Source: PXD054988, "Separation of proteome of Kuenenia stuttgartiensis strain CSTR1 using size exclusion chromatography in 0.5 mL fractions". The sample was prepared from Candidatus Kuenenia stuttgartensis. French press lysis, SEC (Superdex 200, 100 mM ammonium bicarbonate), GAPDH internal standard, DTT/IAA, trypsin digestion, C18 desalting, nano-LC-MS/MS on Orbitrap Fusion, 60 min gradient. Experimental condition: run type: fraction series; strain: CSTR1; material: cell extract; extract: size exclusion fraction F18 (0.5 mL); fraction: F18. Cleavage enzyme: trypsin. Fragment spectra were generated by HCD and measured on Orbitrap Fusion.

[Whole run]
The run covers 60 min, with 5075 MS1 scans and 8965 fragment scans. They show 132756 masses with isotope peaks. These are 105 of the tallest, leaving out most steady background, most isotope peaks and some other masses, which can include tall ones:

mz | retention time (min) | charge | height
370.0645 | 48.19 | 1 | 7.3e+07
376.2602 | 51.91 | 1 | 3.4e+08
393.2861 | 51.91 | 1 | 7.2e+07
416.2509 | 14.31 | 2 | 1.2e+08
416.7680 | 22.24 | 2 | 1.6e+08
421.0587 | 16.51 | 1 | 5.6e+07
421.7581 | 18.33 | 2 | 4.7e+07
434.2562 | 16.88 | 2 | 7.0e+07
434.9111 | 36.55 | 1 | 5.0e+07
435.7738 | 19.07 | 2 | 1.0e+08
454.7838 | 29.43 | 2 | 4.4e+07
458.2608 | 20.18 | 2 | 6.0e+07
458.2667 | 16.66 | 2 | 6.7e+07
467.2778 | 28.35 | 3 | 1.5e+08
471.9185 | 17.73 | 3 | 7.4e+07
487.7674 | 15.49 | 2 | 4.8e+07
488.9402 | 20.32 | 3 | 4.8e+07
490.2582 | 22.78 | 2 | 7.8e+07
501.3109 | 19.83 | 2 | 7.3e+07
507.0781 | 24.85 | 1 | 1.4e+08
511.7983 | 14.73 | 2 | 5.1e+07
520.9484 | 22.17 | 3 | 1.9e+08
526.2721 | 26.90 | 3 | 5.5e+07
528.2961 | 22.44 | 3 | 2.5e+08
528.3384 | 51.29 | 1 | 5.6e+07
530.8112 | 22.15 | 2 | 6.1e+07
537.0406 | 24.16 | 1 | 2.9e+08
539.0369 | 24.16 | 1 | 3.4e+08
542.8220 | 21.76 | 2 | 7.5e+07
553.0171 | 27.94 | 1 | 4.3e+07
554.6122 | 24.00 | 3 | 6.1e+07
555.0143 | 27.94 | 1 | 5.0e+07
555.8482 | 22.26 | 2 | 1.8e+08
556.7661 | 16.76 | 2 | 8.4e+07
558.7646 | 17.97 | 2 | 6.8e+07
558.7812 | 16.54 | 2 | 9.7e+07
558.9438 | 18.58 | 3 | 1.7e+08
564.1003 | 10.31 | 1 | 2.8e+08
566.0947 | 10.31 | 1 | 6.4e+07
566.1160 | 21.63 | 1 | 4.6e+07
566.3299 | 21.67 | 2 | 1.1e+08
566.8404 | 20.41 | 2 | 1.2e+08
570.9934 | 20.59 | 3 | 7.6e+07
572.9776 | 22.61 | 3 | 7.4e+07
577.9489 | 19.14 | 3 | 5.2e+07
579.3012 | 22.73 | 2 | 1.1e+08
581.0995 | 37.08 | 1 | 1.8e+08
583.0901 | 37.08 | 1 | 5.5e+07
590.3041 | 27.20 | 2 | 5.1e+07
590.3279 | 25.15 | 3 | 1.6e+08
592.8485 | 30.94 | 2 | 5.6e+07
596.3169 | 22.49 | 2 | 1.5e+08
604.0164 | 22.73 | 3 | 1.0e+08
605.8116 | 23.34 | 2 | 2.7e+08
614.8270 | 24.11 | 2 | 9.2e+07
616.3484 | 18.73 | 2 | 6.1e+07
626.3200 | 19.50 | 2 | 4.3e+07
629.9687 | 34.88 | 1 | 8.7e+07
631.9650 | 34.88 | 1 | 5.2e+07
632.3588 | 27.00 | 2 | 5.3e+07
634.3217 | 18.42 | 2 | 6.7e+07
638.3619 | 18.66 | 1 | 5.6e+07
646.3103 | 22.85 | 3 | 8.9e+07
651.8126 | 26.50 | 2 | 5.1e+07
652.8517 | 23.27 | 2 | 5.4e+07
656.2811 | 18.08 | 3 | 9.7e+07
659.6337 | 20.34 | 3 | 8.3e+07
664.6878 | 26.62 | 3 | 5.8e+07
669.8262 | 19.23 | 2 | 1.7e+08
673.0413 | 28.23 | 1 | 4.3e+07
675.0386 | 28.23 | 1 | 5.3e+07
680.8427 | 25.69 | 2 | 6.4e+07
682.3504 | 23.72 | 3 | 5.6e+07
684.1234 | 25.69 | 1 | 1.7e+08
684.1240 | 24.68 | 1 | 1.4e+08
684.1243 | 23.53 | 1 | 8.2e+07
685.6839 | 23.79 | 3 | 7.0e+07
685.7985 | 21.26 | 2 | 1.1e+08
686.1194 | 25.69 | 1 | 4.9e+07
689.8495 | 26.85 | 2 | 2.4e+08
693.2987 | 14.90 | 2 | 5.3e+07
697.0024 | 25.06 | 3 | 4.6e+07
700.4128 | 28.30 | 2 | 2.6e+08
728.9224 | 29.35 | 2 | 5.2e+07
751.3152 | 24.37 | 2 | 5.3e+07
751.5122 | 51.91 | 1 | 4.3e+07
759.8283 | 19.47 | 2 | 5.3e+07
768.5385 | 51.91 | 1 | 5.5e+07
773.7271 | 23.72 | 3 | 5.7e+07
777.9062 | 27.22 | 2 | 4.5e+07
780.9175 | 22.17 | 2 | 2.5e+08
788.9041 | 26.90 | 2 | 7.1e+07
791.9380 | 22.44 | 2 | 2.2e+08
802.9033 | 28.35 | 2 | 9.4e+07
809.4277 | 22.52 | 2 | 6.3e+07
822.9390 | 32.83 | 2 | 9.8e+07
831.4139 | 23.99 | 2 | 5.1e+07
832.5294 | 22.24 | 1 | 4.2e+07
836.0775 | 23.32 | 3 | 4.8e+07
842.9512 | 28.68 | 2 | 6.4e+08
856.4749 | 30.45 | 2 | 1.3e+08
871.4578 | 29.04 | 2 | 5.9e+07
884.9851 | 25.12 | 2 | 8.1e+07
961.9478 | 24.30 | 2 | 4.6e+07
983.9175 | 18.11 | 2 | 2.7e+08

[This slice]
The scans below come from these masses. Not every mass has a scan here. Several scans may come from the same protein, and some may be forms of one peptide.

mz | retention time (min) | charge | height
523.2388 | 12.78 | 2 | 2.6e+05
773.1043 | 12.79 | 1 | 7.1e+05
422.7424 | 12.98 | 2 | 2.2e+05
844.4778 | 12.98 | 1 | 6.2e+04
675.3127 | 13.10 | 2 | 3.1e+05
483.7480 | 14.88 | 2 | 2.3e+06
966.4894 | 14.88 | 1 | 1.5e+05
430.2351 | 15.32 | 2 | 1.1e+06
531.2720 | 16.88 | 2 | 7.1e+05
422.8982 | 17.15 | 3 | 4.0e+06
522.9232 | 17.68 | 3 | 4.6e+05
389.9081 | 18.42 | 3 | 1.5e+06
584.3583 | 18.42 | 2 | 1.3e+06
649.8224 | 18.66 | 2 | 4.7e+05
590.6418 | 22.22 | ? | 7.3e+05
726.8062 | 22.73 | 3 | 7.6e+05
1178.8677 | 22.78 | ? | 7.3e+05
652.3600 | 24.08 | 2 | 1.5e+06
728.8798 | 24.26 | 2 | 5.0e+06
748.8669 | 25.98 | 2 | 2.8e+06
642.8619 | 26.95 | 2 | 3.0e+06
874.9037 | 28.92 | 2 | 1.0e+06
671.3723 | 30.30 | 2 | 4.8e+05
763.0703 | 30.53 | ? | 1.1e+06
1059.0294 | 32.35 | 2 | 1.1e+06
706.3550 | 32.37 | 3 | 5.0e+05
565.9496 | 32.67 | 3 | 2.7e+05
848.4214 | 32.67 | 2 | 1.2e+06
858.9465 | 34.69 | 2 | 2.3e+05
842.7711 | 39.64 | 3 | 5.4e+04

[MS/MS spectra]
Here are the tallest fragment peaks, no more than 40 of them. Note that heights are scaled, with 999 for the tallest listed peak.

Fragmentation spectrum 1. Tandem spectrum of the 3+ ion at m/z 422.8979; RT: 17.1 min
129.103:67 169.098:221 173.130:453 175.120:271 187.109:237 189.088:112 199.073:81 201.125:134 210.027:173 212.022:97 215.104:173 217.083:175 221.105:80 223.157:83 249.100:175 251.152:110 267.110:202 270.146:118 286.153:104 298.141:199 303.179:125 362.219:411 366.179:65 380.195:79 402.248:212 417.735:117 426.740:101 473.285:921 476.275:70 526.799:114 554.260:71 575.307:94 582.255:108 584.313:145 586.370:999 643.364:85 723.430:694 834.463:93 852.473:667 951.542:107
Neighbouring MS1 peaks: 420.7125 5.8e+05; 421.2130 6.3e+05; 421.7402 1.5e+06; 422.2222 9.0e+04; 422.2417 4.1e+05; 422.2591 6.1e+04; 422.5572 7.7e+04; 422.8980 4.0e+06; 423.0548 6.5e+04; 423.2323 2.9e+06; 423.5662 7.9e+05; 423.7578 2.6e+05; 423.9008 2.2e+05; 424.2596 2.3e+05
Top hit: VDSTKRLYER - toss-up
Source protein: Uncharacterized protein (KsCSTR_36960, Q1Q6B4, Kuenenia stuttgartiensis), if the peptide is right
What each peak is: 175.120: y1, 187.109: a2, 215.104: b2, 286.153: y2-H2O, 526.799: y8++, 575.307: y9-H2O++, 584.313: y9++

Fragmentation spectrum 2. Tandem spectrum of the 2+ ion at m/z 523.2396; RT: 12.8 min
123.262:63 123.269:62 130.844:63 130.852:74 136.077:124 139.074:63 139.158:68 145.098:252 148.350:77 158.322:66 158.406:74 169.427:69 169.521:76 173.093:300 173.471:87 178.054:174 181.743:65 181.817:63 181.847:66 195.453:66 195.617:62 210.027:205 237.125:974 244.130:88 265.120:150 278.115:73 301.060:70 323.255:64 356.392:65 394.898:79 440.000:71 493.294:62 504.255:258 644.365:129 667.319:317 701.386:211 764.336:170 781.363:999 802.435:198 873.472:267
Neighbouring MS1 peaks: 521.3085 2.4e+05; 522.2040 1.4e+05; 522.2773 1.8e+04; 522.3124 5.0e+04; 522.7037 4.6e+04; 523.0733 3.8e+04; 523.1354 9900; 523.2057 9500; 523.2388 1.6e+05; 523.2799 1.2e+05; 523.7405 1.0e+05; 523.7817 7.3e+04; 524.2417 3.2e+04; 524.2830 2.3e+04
Top hit: TYNYSQNR - toss-up
Source protein: Peptide chain release factor 1 (RF1, Q1Q233, Kuenenia stuttgartiensis), if the peptide is right
What each peak is: 136.077: immonium Y, 237.125: a2, 265.120: b2, 278.115: int(YN), 504.255: y4, 667.319: y5, 764.336: y6-NH3, 781.363: y6

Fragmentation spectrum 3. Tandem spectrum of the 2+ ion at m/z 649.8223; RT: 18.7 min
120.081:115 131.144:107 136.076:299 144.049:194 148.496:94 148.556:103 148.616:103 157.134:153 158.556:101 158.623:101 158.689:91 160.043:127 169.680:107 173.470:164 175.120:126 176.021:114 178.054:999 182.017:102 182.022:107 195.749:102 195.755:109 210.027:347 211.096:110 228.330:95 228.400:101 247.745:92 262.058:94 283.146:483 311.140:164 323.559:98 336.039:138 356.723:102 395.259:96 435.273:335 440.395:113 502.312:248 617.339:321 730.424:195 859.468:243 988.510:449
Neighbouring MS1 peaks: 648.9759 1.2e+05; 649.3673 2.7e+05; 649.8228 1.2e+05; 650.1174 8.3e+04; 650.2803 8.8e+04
Top hit: YFEEIDAAGRK - near certain
Source protein: UDP-N-acetylmuramoyl-tripeptide--D-alanyl-D-alanine ligase (murF, A0A6G7GUS6, Kuenenia stuttgartiensis)
What each peak is: 120.081: immonium F, 136.076: immonium Y, 283.146: a2, 311.140: b2, 502.312: y5, 617.339: y6, 730.424: y7, 859.468: y8, 988.510: y9

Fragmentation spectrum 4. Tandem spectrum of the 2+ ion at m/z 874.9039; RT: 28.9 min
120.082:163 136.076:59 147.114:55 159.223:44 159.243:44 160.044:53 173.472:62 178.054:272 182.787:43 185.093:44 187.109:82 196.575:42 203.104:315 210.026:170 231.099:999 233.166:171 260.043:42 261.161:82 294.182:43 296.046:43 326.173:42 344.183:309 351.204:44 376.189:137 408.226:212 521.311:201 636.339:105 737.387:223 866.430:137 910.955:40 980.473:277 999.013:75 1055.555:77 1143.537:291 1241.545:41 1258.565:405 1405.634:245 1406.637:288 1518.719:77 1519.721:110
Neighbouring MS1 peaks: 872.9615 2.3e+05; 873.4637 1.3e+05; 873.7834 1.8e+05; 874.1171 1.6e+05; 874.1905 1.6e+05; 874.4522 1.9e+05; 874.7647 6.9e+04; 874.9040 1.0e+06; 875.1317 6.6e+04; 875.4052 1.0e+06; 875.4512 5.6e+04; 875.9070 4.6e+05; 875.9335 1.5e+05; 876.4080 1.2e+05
Top hit: TELFDYNETDLGGFK - near certain
Source protein: Peptide chain release factor 1 (RF1, Q1Q233, Kuenenia stuttgartiensis)
What each peak is: 120.082: immonium F, 136.076: immonium Y, 147.114: y1, 203.104: a2, 231.099: b2, 233.166: int(LF-CO), 261.161: int(LF), 294.182: y2, 326.173: b3-H2O, 344.183: b3, 351.204: y3, 376.189: int(LFD), 408.226: y4, 521.311: y5, 636.339: y6, 737.387: y7, 866.430: y8, 980.473: y9, 1143.537: y10, 1241.545: y11-NH3, 1258.565: y11, 1405.634: y12, 1406.637: y12 M+1, 1518.719: y13, 1519.721: y13 M+1

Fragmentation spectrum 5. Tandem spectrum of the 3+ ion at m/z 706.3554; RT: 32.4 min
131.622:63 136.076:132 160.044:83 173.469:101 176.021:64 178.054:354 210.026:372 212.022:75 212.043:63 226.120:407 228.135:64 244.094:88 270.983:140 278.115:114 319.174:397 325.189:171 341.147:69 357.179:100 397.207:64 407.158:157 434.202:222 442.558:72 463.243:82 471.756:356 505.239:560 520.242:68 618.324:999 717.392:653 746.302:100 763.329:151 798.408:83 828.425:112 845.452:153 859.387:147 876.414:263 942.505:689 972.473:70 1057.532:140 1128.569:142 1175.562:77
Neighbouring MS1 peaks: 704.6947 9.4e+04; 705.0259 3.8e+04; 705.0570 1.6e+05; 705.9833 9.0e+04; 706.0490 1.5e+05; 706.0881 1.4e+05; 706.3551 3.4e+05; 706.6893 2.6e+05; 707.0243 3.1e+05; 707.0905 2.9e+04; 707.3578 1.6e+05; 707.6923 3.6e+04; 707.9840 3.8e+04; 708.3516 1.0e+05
Top hit: YNELENLLADPQVIADSGR - near certain
Source protein: Peptide chain release factor 1 (RF1, Q1Q233, Kuenenia stuttgartiensis)
What each peak is: 136.076: immonium Y, 226.120: int(PQ), 228.135: int(NL), 244.094: int(NE), 278.115: b2, 319.174: y3, 325.189: int(PQV), 341.147: int(DPQ), 357.179: int(NEL), 397.207: int(LADP), 407.158: b3, 434.202: y4, 463.243: y9-NH3++, 471.756: y9++, 505.239: y5, 520.242: b4, 618.324: y6, 717.392: y7, 746.302: b6-NH3, 763.329: b6, 828.425: y8-NH3, 845.452: y8, 859.387: b7-NH3, 876.414: b7, 942.505: y9, 972.473: b8-NH3, 1057.532: y10, 1128.569: y11, 1175.562: b10

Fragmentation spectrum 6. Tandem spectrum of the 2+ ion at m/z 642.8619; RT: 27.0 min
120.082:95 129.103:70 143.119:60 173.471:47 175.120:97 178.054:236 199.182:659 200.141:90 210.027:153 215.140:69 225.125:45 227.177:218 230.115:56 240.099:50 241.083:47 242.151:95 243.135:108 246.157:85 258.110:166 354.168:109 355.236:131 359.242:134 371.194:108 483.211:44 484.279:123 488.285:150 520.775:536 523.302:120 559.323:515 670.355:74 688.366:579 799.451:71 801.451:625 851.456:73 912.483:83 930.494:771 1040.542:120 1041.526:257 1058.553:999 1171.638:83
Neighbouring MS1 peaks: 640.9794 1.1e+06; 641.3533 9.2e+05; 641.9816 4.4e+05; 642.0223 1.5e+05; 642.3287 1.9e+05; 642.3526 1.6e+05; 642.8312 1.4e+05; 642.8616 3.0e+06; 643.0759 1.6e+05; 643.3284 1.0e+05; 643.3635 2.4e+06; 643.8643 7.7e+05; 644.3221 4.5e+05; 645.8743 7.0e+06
Top hit: IIQELEAELAR - near certain
Source protein: Exonuclease SbcC (KsCSTR_07100, Q1PZM2, Kuenenia stuttgartiensis)
What each peak is: 175.120: y1, 199.182: a2, 215.140: int(EL-CO), 225.125: int(EL-H2O), 227.177: b2, 230.115: int(QE-CO), 240.099: int(QE-H2O), 242.151: int(IQ), 243.135: int(EL), 246.157: y2, 258.110: int(QE), 355.236: b3, 359.242: y3, 371.194: int(IQE), 484.279: b4, 488.285: y4, 520.775: y9-H2O++, 559.323: y5, 670.355: y6-H2O, 688.366: y6, 801.451: y7, 912.483: y8-H2O, 930.494: y8, 1040.542: y9-H2O, 1041.526: y9-NH3, 1058.553: y9, 1171.638: y10

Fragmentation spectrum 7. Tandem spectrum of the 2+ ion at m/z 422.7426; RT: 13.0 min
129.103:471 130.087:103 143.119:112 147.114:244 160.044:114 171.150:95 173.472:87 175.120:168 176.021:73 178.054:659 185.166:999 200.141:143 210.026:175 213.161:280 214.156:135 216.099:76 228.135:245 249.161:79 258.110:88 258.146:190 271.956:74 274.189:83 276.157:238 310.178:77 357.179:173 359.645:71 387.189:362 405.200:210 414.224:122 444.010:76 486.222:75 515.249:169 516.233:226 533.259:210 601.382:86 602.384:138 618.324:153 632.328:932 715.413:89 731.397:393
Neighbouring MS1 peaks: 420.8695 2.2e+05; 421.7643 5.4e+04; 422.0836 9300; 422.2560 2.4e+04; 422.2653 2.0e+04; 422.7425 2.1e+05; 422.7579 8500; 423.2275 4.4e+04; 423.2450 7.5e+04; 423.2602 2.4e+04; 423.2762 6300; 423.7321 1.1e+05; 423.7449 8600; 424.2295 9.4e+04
Top hit: IVVQEEK - near certain
Source protein: Uncharacterized protein (KSMBR1_2302, A0A2C9CJ49, Kuenenia stuttgartiensis)
What each peak is: 129.103: y1-H2O, 130.087: y1-NH3, 147.114: y1, 185.166: a2, 200.141: int(VQ-CO), 213.161: b2, 228.135: int(VQ), 258.110: int(QE), 258.146: y2-H2O, 276.157: y2, 357.179: int(VQE), 387.189: y3-H2O, 405.200: y3, 486.222: int(VQEE), 515.249: y4-H2O, 516.233: y4-NH3, 533.259: y4, 632.328: y5, 731.397: y6

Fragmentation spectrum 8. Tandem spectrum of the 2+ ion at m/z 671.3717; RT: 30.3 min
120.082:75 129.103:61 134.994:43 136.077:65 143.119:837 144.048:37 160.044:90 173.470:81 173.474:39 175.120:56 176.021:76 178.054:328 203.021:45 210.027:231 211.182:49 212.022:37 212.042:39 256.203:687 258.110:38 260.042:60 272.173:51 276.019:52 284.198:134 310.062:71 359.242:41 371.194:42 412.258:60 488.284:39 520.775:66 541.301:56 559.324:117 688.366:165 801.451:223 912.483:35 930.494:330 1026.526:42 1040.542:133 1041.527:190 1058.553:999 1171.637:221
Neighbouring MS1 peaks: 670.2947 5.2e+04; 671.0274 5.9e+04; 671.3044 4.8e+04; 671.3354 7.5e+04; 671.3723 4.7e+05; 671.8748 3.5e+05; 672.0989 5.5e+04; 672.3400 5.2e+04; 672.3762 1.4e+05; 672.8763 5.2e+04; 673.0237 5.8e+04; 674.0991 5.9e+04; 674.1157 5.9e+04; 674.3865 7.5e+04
Against scan 6, the neutral mass is about 57.02 Da heavier. The peaks in common include that scan's y3, y4, y5, y6, y7, y8, y9 and y10. Moved by the same mass: that scan's b2 to 284.198, b3 to 412.258, b4 to 541.301.
Top hit: [+57.0215]-IIQELEAELAR - likely
Source protein: Exonuclease SbcC (KsCSTR_07100, Q1PZM2, Kuenenia stuttgartiensis), if the peptide is right
What each peak is: 143.119: a1, 175.120: y1, 256.203: a2, 258.110: int(QE), 284.198: b2, 359.242: y3, 371.194: int(IQE), 412.258: b3, 488.284: y4, 520.775: y9-H2O++, 541.301: b4, 559.324: y5, 688.366: y6, 801.451: y7, 912.483: y8-H2O, 930.494: y8, 1040.542: y9-H2O, 1041.527: y9-NH3, 1058.553: y9, 1171.637: y10

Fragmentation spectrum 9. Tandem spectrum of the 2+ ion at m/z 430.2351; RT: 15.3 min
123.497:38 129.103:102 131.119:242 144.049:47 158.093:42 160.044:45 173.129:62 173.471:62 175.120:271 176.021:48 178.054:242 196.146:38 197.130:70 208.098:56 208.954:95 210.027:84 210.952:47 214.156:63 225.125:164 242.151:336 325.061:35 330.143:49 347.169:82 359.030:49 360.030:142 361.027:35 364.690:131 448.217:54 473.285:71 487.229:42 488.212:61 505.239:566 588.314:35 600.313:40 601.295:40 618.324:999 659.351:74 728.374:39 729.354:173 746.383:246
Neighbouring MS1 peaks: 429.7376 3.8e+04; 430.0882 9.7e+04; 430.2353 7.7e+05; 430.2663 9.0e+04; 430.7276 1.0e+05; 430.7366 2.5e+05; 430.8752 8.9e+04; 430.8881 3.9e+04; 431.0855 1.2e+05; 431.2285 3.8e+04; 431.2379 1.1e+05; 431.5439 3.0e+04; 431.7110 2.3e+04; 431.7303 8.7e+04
Top hit: IQIGTGDR - near certain
Source protein: Peptide chain release factor 1 (RF1, Q1Q233, Kuenenia stuttgartiensis)
What each peak is: 158.093: y1-NH3, 175.120: y1, 214.156: a2, 225.125: b2-NH3, 242.151: b2, 330.143: y3-NH3, 347.169: y3, 364.690: y7-H2O++, 448.217: y4, 487.229: y5-H2O, 488.212: y5-NH3, 505.239: y5, 600.313: y6-H2O, 601.295: y6-NH3, 618.324: y6, 728.374: y7-H2O, 729.354: y7-NH3, 746.383: y7

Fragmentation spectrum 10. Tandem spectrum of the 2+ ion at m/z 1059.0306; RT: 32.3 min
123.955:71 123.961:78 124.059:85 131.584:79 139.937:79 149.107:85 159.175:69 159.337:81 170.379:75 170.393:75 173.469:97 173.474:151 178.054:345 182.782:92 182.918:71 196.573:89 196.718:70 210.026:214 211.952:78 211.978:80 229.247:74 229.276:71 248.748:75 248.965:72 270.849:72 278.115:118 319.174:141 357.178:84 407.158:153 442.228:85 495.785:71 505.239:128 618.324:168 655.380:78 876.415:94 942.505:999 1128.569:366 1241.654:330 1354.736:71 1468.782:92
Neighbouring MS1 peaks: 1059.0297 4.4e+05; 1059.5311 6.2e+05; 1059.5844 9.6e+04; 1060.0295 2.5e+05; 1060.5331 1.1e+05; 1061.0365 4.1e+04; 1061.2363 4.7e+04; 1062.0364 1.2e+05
Same neutral mass as scan 5, in a different charge state and at about the same time. Recurring here: scan 5's b2, b3, b7, y3, y5, y6, y9 and y11.
Top hit: YNELENLLADPQVIADSGR - near certain
Source protein: Peptide chain release factor 1 (RF1, Q1Q233, Kuenenia stuttgartiensis)
What each peak is: 278.115: b2, 319.174: y3, 357.178: int(NEL), 407.158: b3, 505.239: y5, 618.324: y6, 876.415: b7, 942.505: y9, 1128.569: y11, 1241.654: y12, 1354.736: y13, 1468.782: y14

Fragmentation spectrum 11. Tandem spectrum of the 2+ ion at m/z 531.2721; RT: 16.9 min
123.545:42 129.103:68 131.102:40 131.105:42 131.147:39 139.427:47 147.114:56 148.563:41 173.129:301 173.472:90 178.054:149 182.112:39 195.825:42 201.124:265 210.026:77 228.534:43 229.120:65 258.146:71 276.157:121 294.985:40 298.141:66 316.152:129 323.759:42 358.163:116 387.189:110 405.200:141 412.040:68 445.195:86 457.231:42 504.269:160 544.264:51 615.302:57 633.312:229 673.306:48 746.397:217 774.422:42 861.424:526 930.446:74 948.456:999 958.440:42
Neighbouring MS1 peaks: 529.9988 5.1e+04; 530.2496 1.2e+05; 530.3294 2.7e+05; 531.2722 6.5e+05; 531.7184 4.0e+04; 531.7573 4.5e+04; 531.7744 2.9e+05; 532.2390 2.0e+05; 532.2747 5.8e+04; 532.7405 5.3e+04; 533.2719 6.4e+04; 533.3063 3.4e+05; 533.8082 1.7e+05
Top hit: ISDIEVEEK - near certain
Source protein: Exonuclease SbcC (KsCSTR_07100, Q1PZM2, Kuenenia stuttgartiensis)
What each peak is: 129.103: y1-H2O, 147.114: y1, 173.129: a2, 201.124: b2, 229.120: int(DI), 258.146: y2-H2O, 276.157: y2, 298.141: b3-H2O, 316.152: b3, 358.163: int(DIE), 387.189: y3-H2O, 405.200: y3, 445.195: int(SDIE), 457.231: int(DIEV), 504.269: y4, 615.302: y5-H2O, 633.312: y5, 746.397: y6, 861.424: y7, 930.446: y8-H2O, 948.456: y8

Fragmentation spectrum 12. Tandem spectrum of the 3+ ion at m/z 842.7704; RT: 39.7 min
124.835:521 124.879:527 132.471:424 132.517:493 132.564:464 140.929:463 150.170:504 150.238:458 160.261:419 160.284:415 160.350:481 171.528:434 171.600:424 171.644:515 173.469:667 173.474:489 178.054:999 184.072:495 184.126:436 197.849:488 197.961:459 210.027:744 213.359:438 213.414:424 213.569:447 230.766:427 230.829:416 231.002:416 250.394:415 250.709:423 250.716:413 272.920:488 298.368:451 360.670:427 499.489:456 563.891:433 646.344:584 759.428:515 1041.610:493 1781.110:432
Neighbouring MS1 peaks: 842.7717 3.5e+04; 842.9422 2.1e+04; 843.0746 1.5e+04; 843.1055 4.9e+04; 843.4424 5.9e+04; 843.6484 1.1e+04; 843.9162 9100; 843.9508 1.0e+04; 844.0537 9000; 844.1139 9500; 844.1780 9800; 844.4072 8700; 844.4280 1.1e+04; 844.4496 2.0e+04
Top hit: WIDDNSPTLPVSLESLLAEAVEK - toss-up
Source protein: Peptidase MA-like domain-containing protein (kustd1448, Q1PYN4, Kuenenia stuttgartiensis), if the peptide is right
What each peak is: 646.344: y6, 759.428: y7

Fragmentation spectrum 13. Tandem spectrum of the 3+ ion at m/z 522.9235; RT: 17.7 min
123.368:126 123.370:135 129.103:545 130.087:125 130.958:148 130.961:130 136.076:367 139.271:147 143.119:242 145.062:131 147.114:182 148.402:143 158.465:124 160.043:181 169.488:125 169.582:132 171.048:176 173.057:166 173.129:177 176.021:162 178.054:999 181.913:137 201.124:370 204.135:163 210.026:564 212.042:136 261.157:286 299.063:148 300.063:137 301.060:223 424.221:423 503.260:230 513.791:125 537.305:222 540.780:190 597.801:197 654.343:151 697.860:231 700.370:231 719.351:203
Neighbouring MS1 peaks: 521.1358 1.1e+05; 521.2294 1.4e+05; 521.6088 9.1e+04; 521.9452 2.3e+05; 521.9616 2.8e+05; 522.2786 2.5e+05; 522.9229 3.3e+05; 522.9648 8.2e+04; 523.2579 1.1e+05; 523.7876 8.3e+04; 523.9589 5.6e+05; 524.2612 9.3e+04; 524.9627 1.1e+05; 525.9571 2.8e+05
Top hit: DGSLNHDKYIYGGK - near certain
Source protein: Uncharacterized protein (KSMBR1_2302, A0A2C9CJ49, Kuenenia stuttgartiensis)
What each peak is: 129.103: y1-H2O, 130.087: y1-NH3, 136.076: immonium Y, 145.062: a2, 147.114: y1, 173.057: b2, 204.135: y2, 261.157: y3, 424.221: y4, 537.305: y5, 540.780: y9++, 597.801: y10++, 654.343: y11++, 697.860: y12++, 700.370: y6

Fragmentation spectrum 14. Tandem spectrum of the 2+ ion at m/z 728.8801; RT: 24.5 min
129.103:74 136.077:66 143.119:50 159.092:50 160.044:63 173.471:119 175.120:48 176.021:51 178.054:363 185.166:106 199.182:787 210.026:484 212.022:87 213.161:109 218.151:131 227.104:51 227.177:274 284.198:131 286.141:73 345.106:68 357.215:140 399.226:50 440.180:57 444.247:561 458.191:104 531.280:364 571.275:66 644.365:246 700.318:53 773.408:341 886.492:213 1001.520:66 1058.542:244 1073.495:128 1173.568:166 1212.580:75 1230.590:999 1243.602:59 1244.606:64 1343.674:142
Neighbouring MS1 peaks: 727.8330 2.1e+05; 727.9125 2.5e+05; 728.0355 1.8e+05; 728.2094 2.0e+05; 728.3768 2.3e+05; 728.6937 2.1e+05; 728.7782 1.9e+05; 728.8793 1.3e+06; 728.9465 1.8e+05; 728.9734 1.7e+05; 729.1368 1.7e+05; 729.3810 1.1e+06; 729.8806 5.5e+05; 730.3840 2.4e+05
Top hit: ILGDGDIELSPEAK - near certain
Source protein: Uncharacterized protein (KSMBR1_2302, A0A2C9CJ49, Kuenenia stuttgartiensis)
What each peak is: 129.103: y1-H2O, 199.182: a2, 218.151: y2, 227.104: int(PE), 227.177: b2, 284.198: b3, 286.141: int(LGD), 345.106: int(GDGD), 399.226: b4, 444.247: y4, 531.280: y5, 571.275: b6, 644.365: y6, 773.408: y7, 886.492: y8, 1001.520: y9, 1058.542: y10, 1173.568: y11, 1212.580: y12-H2O, 1230.590: y12, 1343.674: y13

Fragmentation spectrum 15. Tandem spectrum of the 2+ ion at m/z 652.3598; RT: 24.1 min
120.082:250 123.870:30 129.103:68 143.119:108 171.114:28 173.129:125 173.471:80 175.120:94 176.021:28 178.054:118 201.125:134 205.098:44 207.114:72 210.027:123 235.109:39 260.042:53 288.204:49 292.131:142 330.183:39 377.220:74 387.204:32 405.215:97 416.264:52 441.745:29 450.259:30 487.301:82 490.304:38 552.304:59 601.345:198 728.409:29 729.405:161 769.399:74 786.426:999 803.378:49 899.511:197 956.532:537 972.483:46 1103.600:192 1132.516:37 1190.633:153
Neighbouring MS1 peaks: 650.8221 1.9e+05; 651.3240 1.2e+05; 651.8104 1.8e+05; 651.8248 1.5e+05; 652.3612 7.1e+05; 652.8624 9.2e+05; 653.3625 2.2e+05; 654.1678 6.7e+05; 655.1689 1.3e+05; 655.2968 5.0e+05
Top hit: ISFGLGQNAQIR - near certain
Source protein: UDP-N-acetylmuramoyl-tripeptide--D-alanyl-D-alanine ligase (murF, A0A6G7GUS6, Kuenenia stuttgartiensis)
What each peak is: 120.082: immonium F, 143.119: int(GL-CO), 171.114: int(GL), 173.129: a2, 175.120: y1, 201.125: b2, 205.098: int(FG), 207.114: int(SF-CO), 235.109: int(SF), 288.204: y2, 292.131: int(SFG), 330.183: b3-H2O, 377.220: a4, 387.204: b4-H2O, 405.215: b4, 416.264: y3, 441.745: y8-NH3++, 450.259: y8++, 487.301: y4, 552.304: y10++, 601.345: y5, 729.405: y6, 769.399: y7-NH3, 786.426: y7, 899.511: y8, 956.532: y9, 1103.600: y10, 1190.633: y11

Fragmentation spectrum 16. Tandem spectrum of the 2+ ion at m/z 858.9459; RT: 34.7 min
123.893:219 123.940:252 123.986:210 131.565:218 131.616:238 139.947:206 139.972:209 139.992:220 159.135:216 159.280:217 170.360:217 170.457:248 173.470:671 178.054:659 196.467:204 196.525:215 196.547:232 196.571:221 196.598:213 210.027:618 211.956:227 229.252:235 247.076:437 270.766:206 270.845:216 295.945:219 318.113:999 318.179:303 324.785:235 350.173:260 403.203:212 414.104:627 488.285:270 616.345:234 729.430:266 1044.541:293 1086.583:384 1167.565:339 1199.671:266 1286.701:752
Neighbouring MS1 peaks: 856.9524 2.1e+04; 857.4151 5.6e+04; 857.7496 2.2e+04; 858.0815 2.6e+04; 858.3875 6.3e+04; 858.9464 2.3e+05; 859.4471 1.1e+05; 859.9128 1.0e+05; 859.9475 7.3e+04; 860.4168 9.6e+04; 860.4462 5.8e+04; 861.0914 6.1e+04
Top hit: MDAISLEEVIQAVNGK - near certain
Source protein: UDP-N-acetylmuramoyl-tripeptide--D-alanyl-D-alanine ligase (murF, A0A6G7GUS6, Kuenenia stuttgartiensis)
What each peak is: 247.076: b2, 318.113: b3, 318.179: y3, 488.285: y5, 616.345: y6, 729.430: y7, 1086.583: y10, 1199.671: y11, 1286.701: y12

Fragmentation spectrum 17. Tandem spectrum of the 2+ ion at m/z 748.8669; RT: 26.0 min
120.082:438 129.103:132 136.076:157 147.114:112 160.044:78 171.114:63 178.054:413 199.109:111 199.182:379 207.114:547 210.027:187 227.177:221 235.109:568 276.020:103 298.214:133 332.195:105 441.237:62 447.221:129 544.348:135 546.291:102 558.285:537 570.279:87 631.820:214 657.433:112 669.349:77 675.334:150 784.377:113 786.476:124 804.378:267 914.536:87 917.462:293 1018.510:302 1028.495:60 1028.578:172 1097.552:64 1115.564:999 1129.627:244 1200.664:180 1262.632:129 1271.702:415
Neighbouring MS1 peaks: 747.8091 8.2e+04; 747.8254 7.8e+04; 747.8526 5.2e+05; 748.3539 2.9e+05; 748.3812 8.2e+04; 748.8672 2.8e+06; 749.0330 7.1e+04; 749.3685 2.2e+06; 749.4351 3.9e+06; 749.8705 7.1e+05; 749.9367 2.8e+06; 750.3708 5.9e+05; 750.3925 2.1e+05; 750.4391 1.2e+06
Top hit: no peptide assigned

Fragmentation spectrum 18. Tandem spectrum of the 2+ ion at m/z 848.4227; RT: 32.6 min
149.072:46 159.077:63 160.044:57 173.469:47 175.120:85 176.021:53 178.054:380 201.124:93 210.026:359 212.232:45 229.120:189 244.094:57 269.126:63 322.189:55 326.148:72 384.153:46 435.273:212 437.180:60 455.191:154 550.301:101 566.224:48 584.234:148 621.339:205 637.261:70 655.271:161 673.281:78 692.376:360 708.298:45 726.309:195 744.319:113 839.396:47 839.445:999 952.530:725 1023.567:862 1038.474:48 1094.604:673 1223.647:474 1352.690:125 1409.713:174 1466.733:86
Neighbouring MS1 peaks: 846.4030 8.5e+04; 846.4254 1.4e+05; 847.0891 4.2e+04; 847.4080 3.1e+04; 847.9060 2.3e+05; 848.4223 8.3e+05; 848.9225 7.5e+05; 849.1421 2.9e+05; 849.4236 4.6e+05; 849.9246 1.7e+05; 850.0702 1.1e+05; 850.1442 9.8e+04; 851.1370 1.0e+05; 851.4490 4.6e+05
Top hit: AGTGGEEAAIFAADLFR - near certain
Source protein: Peptide chain release factor 1 (RF1, Q1Q233, Kuenenia stuttgartiensis)
What each peak is: 159.077: int(GT), 175.120: y1, 201.124: int(DL-CO), 229.120: int(DL), 244.094: int(GGE), 269.126: b4-H2O, 322.189: y2, 326.148: b5-H2O, 435.273: y3, 455.191: b6-H2O, 550.301: y4, 584.234: b7-H2O, 621.339: y5, 655.271: b8-H2O, 673.281: b8, 692.376: y6, 726.309: b9-H2O, 744.319: b9, 839.396: b10-H2O, 839.445: y7, 952.530: y8, 1023.567: y9, 1094.604: y10, 1223.647: y11, 1352.690: y12, 1409.713: y13, 1466.733: y14

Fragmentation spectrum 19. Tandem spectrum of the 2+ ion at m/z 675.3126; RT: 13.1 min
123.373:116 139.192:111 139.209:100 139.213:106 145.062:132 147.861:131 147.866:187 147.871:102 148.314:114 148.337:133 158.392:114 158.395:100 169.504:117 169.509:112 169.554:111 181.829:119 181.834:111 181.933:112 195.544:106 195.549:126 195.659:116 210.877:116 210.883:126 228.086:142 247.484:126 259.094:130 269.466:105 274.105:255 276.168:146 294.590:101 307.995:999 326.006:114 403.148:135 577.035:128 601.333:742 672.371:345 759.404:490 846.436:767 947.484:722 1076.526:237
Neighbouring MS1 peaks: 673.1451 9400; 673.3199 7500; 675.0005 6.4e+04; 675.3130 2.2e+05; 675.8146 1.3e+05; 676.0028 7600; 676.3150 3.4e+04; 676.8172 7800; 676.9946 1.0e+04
Top hit: SGEETSSAPVETR - near certain
Source protein: Exonuclease SbcC (KsCSTR_07100, Q1PZM2, Kuenenia stuttgartiensis)
What each peak is: 145.062: b2, 259.094: int(EE), 274.105: b3, 276.168: y2, 403.148: b4, 601.333: y5, 672.371: y6, 759.404: y7, 846.436: y8, 947.484: y9, 1076.526: y10

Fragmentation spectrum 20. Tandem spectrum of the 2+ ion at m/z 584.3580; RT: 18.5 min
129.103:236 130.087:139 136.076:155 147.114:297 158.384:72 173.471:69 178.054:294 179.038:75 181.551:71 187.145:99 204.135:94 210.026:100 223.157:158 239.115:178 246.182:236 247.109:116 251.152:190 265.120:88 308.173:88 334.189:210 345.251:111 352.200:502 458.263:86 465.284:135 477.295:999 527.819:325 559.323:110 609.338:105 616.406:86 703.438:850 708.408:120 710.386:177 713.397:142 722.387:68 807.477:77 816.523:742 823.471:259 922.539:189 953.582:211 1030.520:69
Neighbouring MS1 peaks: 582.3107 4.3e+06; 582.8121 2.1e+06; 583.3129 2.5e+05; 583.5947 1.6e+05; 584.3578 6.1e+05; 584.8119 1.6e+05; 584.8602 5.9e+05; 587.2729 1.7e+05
Top hit: ITHISTGIVVK - near certain
Source protein: Peptide chain release factor 1 (RF1, Q1Q233, Kuenenia stuttgartiensis)
What each peak is: 129.103: y1-H2O, 130.087: y1-NH3, 147.114: y1, 187.145: a2, 223.157: int(HI-CO), 239.115: int(TH), 246.182: y2, 251.152: int(HI), 334.189: b3-H2O, 345.251: y3, 352.200: b3, 465.284: b4, 477.295: y9++, 527.819: y10++, 616.406: y6, 703.438: y7, 710.386: b7, 816.523: y8, 823.471: b8, 922.539: b9, 953.582: y9

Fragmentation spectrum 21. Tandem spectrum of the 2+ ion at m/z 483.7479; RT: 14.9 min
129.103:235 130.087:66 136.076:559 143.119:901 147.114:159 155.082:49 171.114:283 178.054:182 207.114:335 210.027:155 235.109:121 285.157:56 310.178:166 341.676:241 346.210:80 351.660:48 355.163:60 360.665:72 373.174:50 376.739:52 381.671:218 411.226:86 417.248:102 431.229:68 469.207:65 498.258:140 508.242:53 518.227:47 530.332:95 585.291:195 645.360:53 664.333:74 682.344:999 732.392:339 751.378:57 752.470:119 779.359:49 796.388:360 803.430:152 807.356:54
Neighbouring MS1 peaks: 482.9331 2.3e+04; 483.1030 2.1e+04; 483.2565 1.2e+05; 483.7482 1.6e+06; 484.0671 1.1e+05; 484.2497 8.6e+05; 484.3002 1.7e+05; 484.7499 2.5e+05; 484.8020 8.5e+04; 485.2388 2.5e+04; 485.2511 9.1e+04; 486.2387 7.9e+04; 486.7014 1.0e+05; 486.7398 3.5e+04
Top hit: YASDIAGAAK - near certain
Source protein: UDP-N-acetylmuramoyl-tripeptide--D-alanyl-D-alanine ligase (murF, A0A6G7GUS6, Kuenenia stuttgartiensis)
What each peak is: 129.103: y1-H2O, 130.087: y1-NH3, 136.076: immonium Y, 147.114: y1, 207.114: a2, 235.109: b2, 346.210: y4, 417.248: y5, 530.332: y6, 645.360: y7, 732.392: y8, 803.430: y9
Likely interfering peptide: GLNPSSTYK (2+), giving 171.114: b2, 285.157: b3, 310.178: y2, 411.226: y3, 498.258: y4, 585.291: y5, 682.344: y6, 796.388: y7

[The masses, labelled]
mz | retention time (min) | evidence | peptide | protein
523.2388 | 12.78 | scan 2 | TYNYSQNR (uncertain) | RF1, if the peptide is right
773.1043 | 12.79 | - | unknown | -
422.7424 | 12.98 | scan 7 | IVVQEEK | Uncharacterized protein (A0A2C9CJ49)
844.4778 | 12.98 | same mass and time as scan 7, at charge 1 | IVVQEEK | Uncharacterized protein (A0A2C9CJ49)
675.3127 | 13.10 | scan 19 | SGEETSSAPVETR | Exonuclease SbcC (Q1PZM2)
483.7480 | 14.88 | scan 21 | YASDIAGAAK | murF
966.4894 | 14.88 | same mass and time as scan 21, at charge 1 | YASDIAGAAK | murF
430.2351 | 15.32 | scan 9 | IQIGTGDR | RF1
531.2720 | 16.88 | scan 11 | ISDIEVEEK | Exonuclease SbcC (Q1PZM2)
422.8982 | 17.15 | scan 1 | VDSTKRLYER (uncertain) | Uncharacterized protein (Q1Q6B4), if the peptide is right
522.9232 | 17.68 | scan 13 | DGSLNHDKYIYGGK | Uncharacterized protein (A0A2C9CJ49)
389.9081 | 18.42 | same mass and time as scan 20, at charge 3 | ITHISTGIVVK | RF1
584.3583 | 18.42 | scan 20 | ITHISTGIVVK | RF1
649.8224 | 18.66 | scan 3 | YFEEIDAAGRK | murF
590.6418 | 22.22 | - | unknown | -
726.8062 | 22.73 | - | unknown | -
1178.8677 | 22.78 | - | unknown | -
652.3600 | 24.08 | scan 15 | ISFGLGQNAQIR | murF
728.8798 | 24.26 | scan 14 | ILGDGDIELSPEAK | Uncharacterized protein (A0A2C9CJ49)
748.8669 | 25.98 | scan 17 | unknown | -
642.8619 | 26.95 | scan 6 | IIQELEAELAR | Exonuclease SbcC (Q1PZM2)
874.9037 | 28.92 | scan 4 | TELFDYNETDLGGFK | RF1
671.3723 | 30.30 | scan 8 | [+57.0215]-IIQELEAELAR (uncertain) | Exonuclease SbcC (Q1PZM2), if the peptide is right
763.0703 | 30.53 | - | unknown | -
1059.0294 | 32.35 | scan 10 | YNELENLLADPQVIADSGR | RF1
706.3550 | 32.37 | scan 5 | YNELENLLADPQVIADSGR | RF1
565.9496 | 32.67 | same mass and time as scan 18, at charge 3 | AGTGGEEAAIFAADLFR | RF1
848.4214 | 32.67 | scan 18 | AGTGGEEAAIFAADLFR | RF1
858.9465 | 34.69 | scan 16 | MDAISLEEVIQAVNGK | murF
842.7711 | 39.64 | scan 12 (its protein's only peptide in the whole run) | WIDDNSPTLPVSLESLLAEAVEK (uncertain) | Peptidase MA-like domain-containing protein (Q1PYN4), if the peptide is right (rests on one peptide)

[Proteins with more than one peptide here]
- Scans 3, 15, 16 and 21: 4 peptides of UDP-N-acetylmuramoyl-tripeptide--D-alanyl-D-alanine ligase (murF, A0A6G7GUS6, Kuenenia stuttgartiensis). These scans cover residues 3-18, 245-256, 365-375 and 414-423 of its 484 residues.
- Scans 4, 5, 9, 10, 18 and 20: 5 peptides of Peptide chain release factor 1 (RF1, Q1Q233, Kuenenia stuttgartiensis). These scans cover residues 17-35, 118-134, 147-161, 246-256 and 296-303 of its 360 residues. Scan 2 may belong here too.
- Scans 6, 11 and 19: 3 peptides of Exonuclease SbcC (KsCSTR_07100, Q1PZM2, Kuenenia stuttgartiensis). These scans cover residues 182-190, 193-203 and 206-218 of its 269 residues. Scan 8 may belong here too.
- Scans 7, 13 and 14: 3 peptides of Uncharacterized protein (KSMBR1_2302, A0A2C9CJ49, Kuenenia stuttgartiensis). These scans cover residues 9-22, 35-41 and 60-73 of its 73 residues.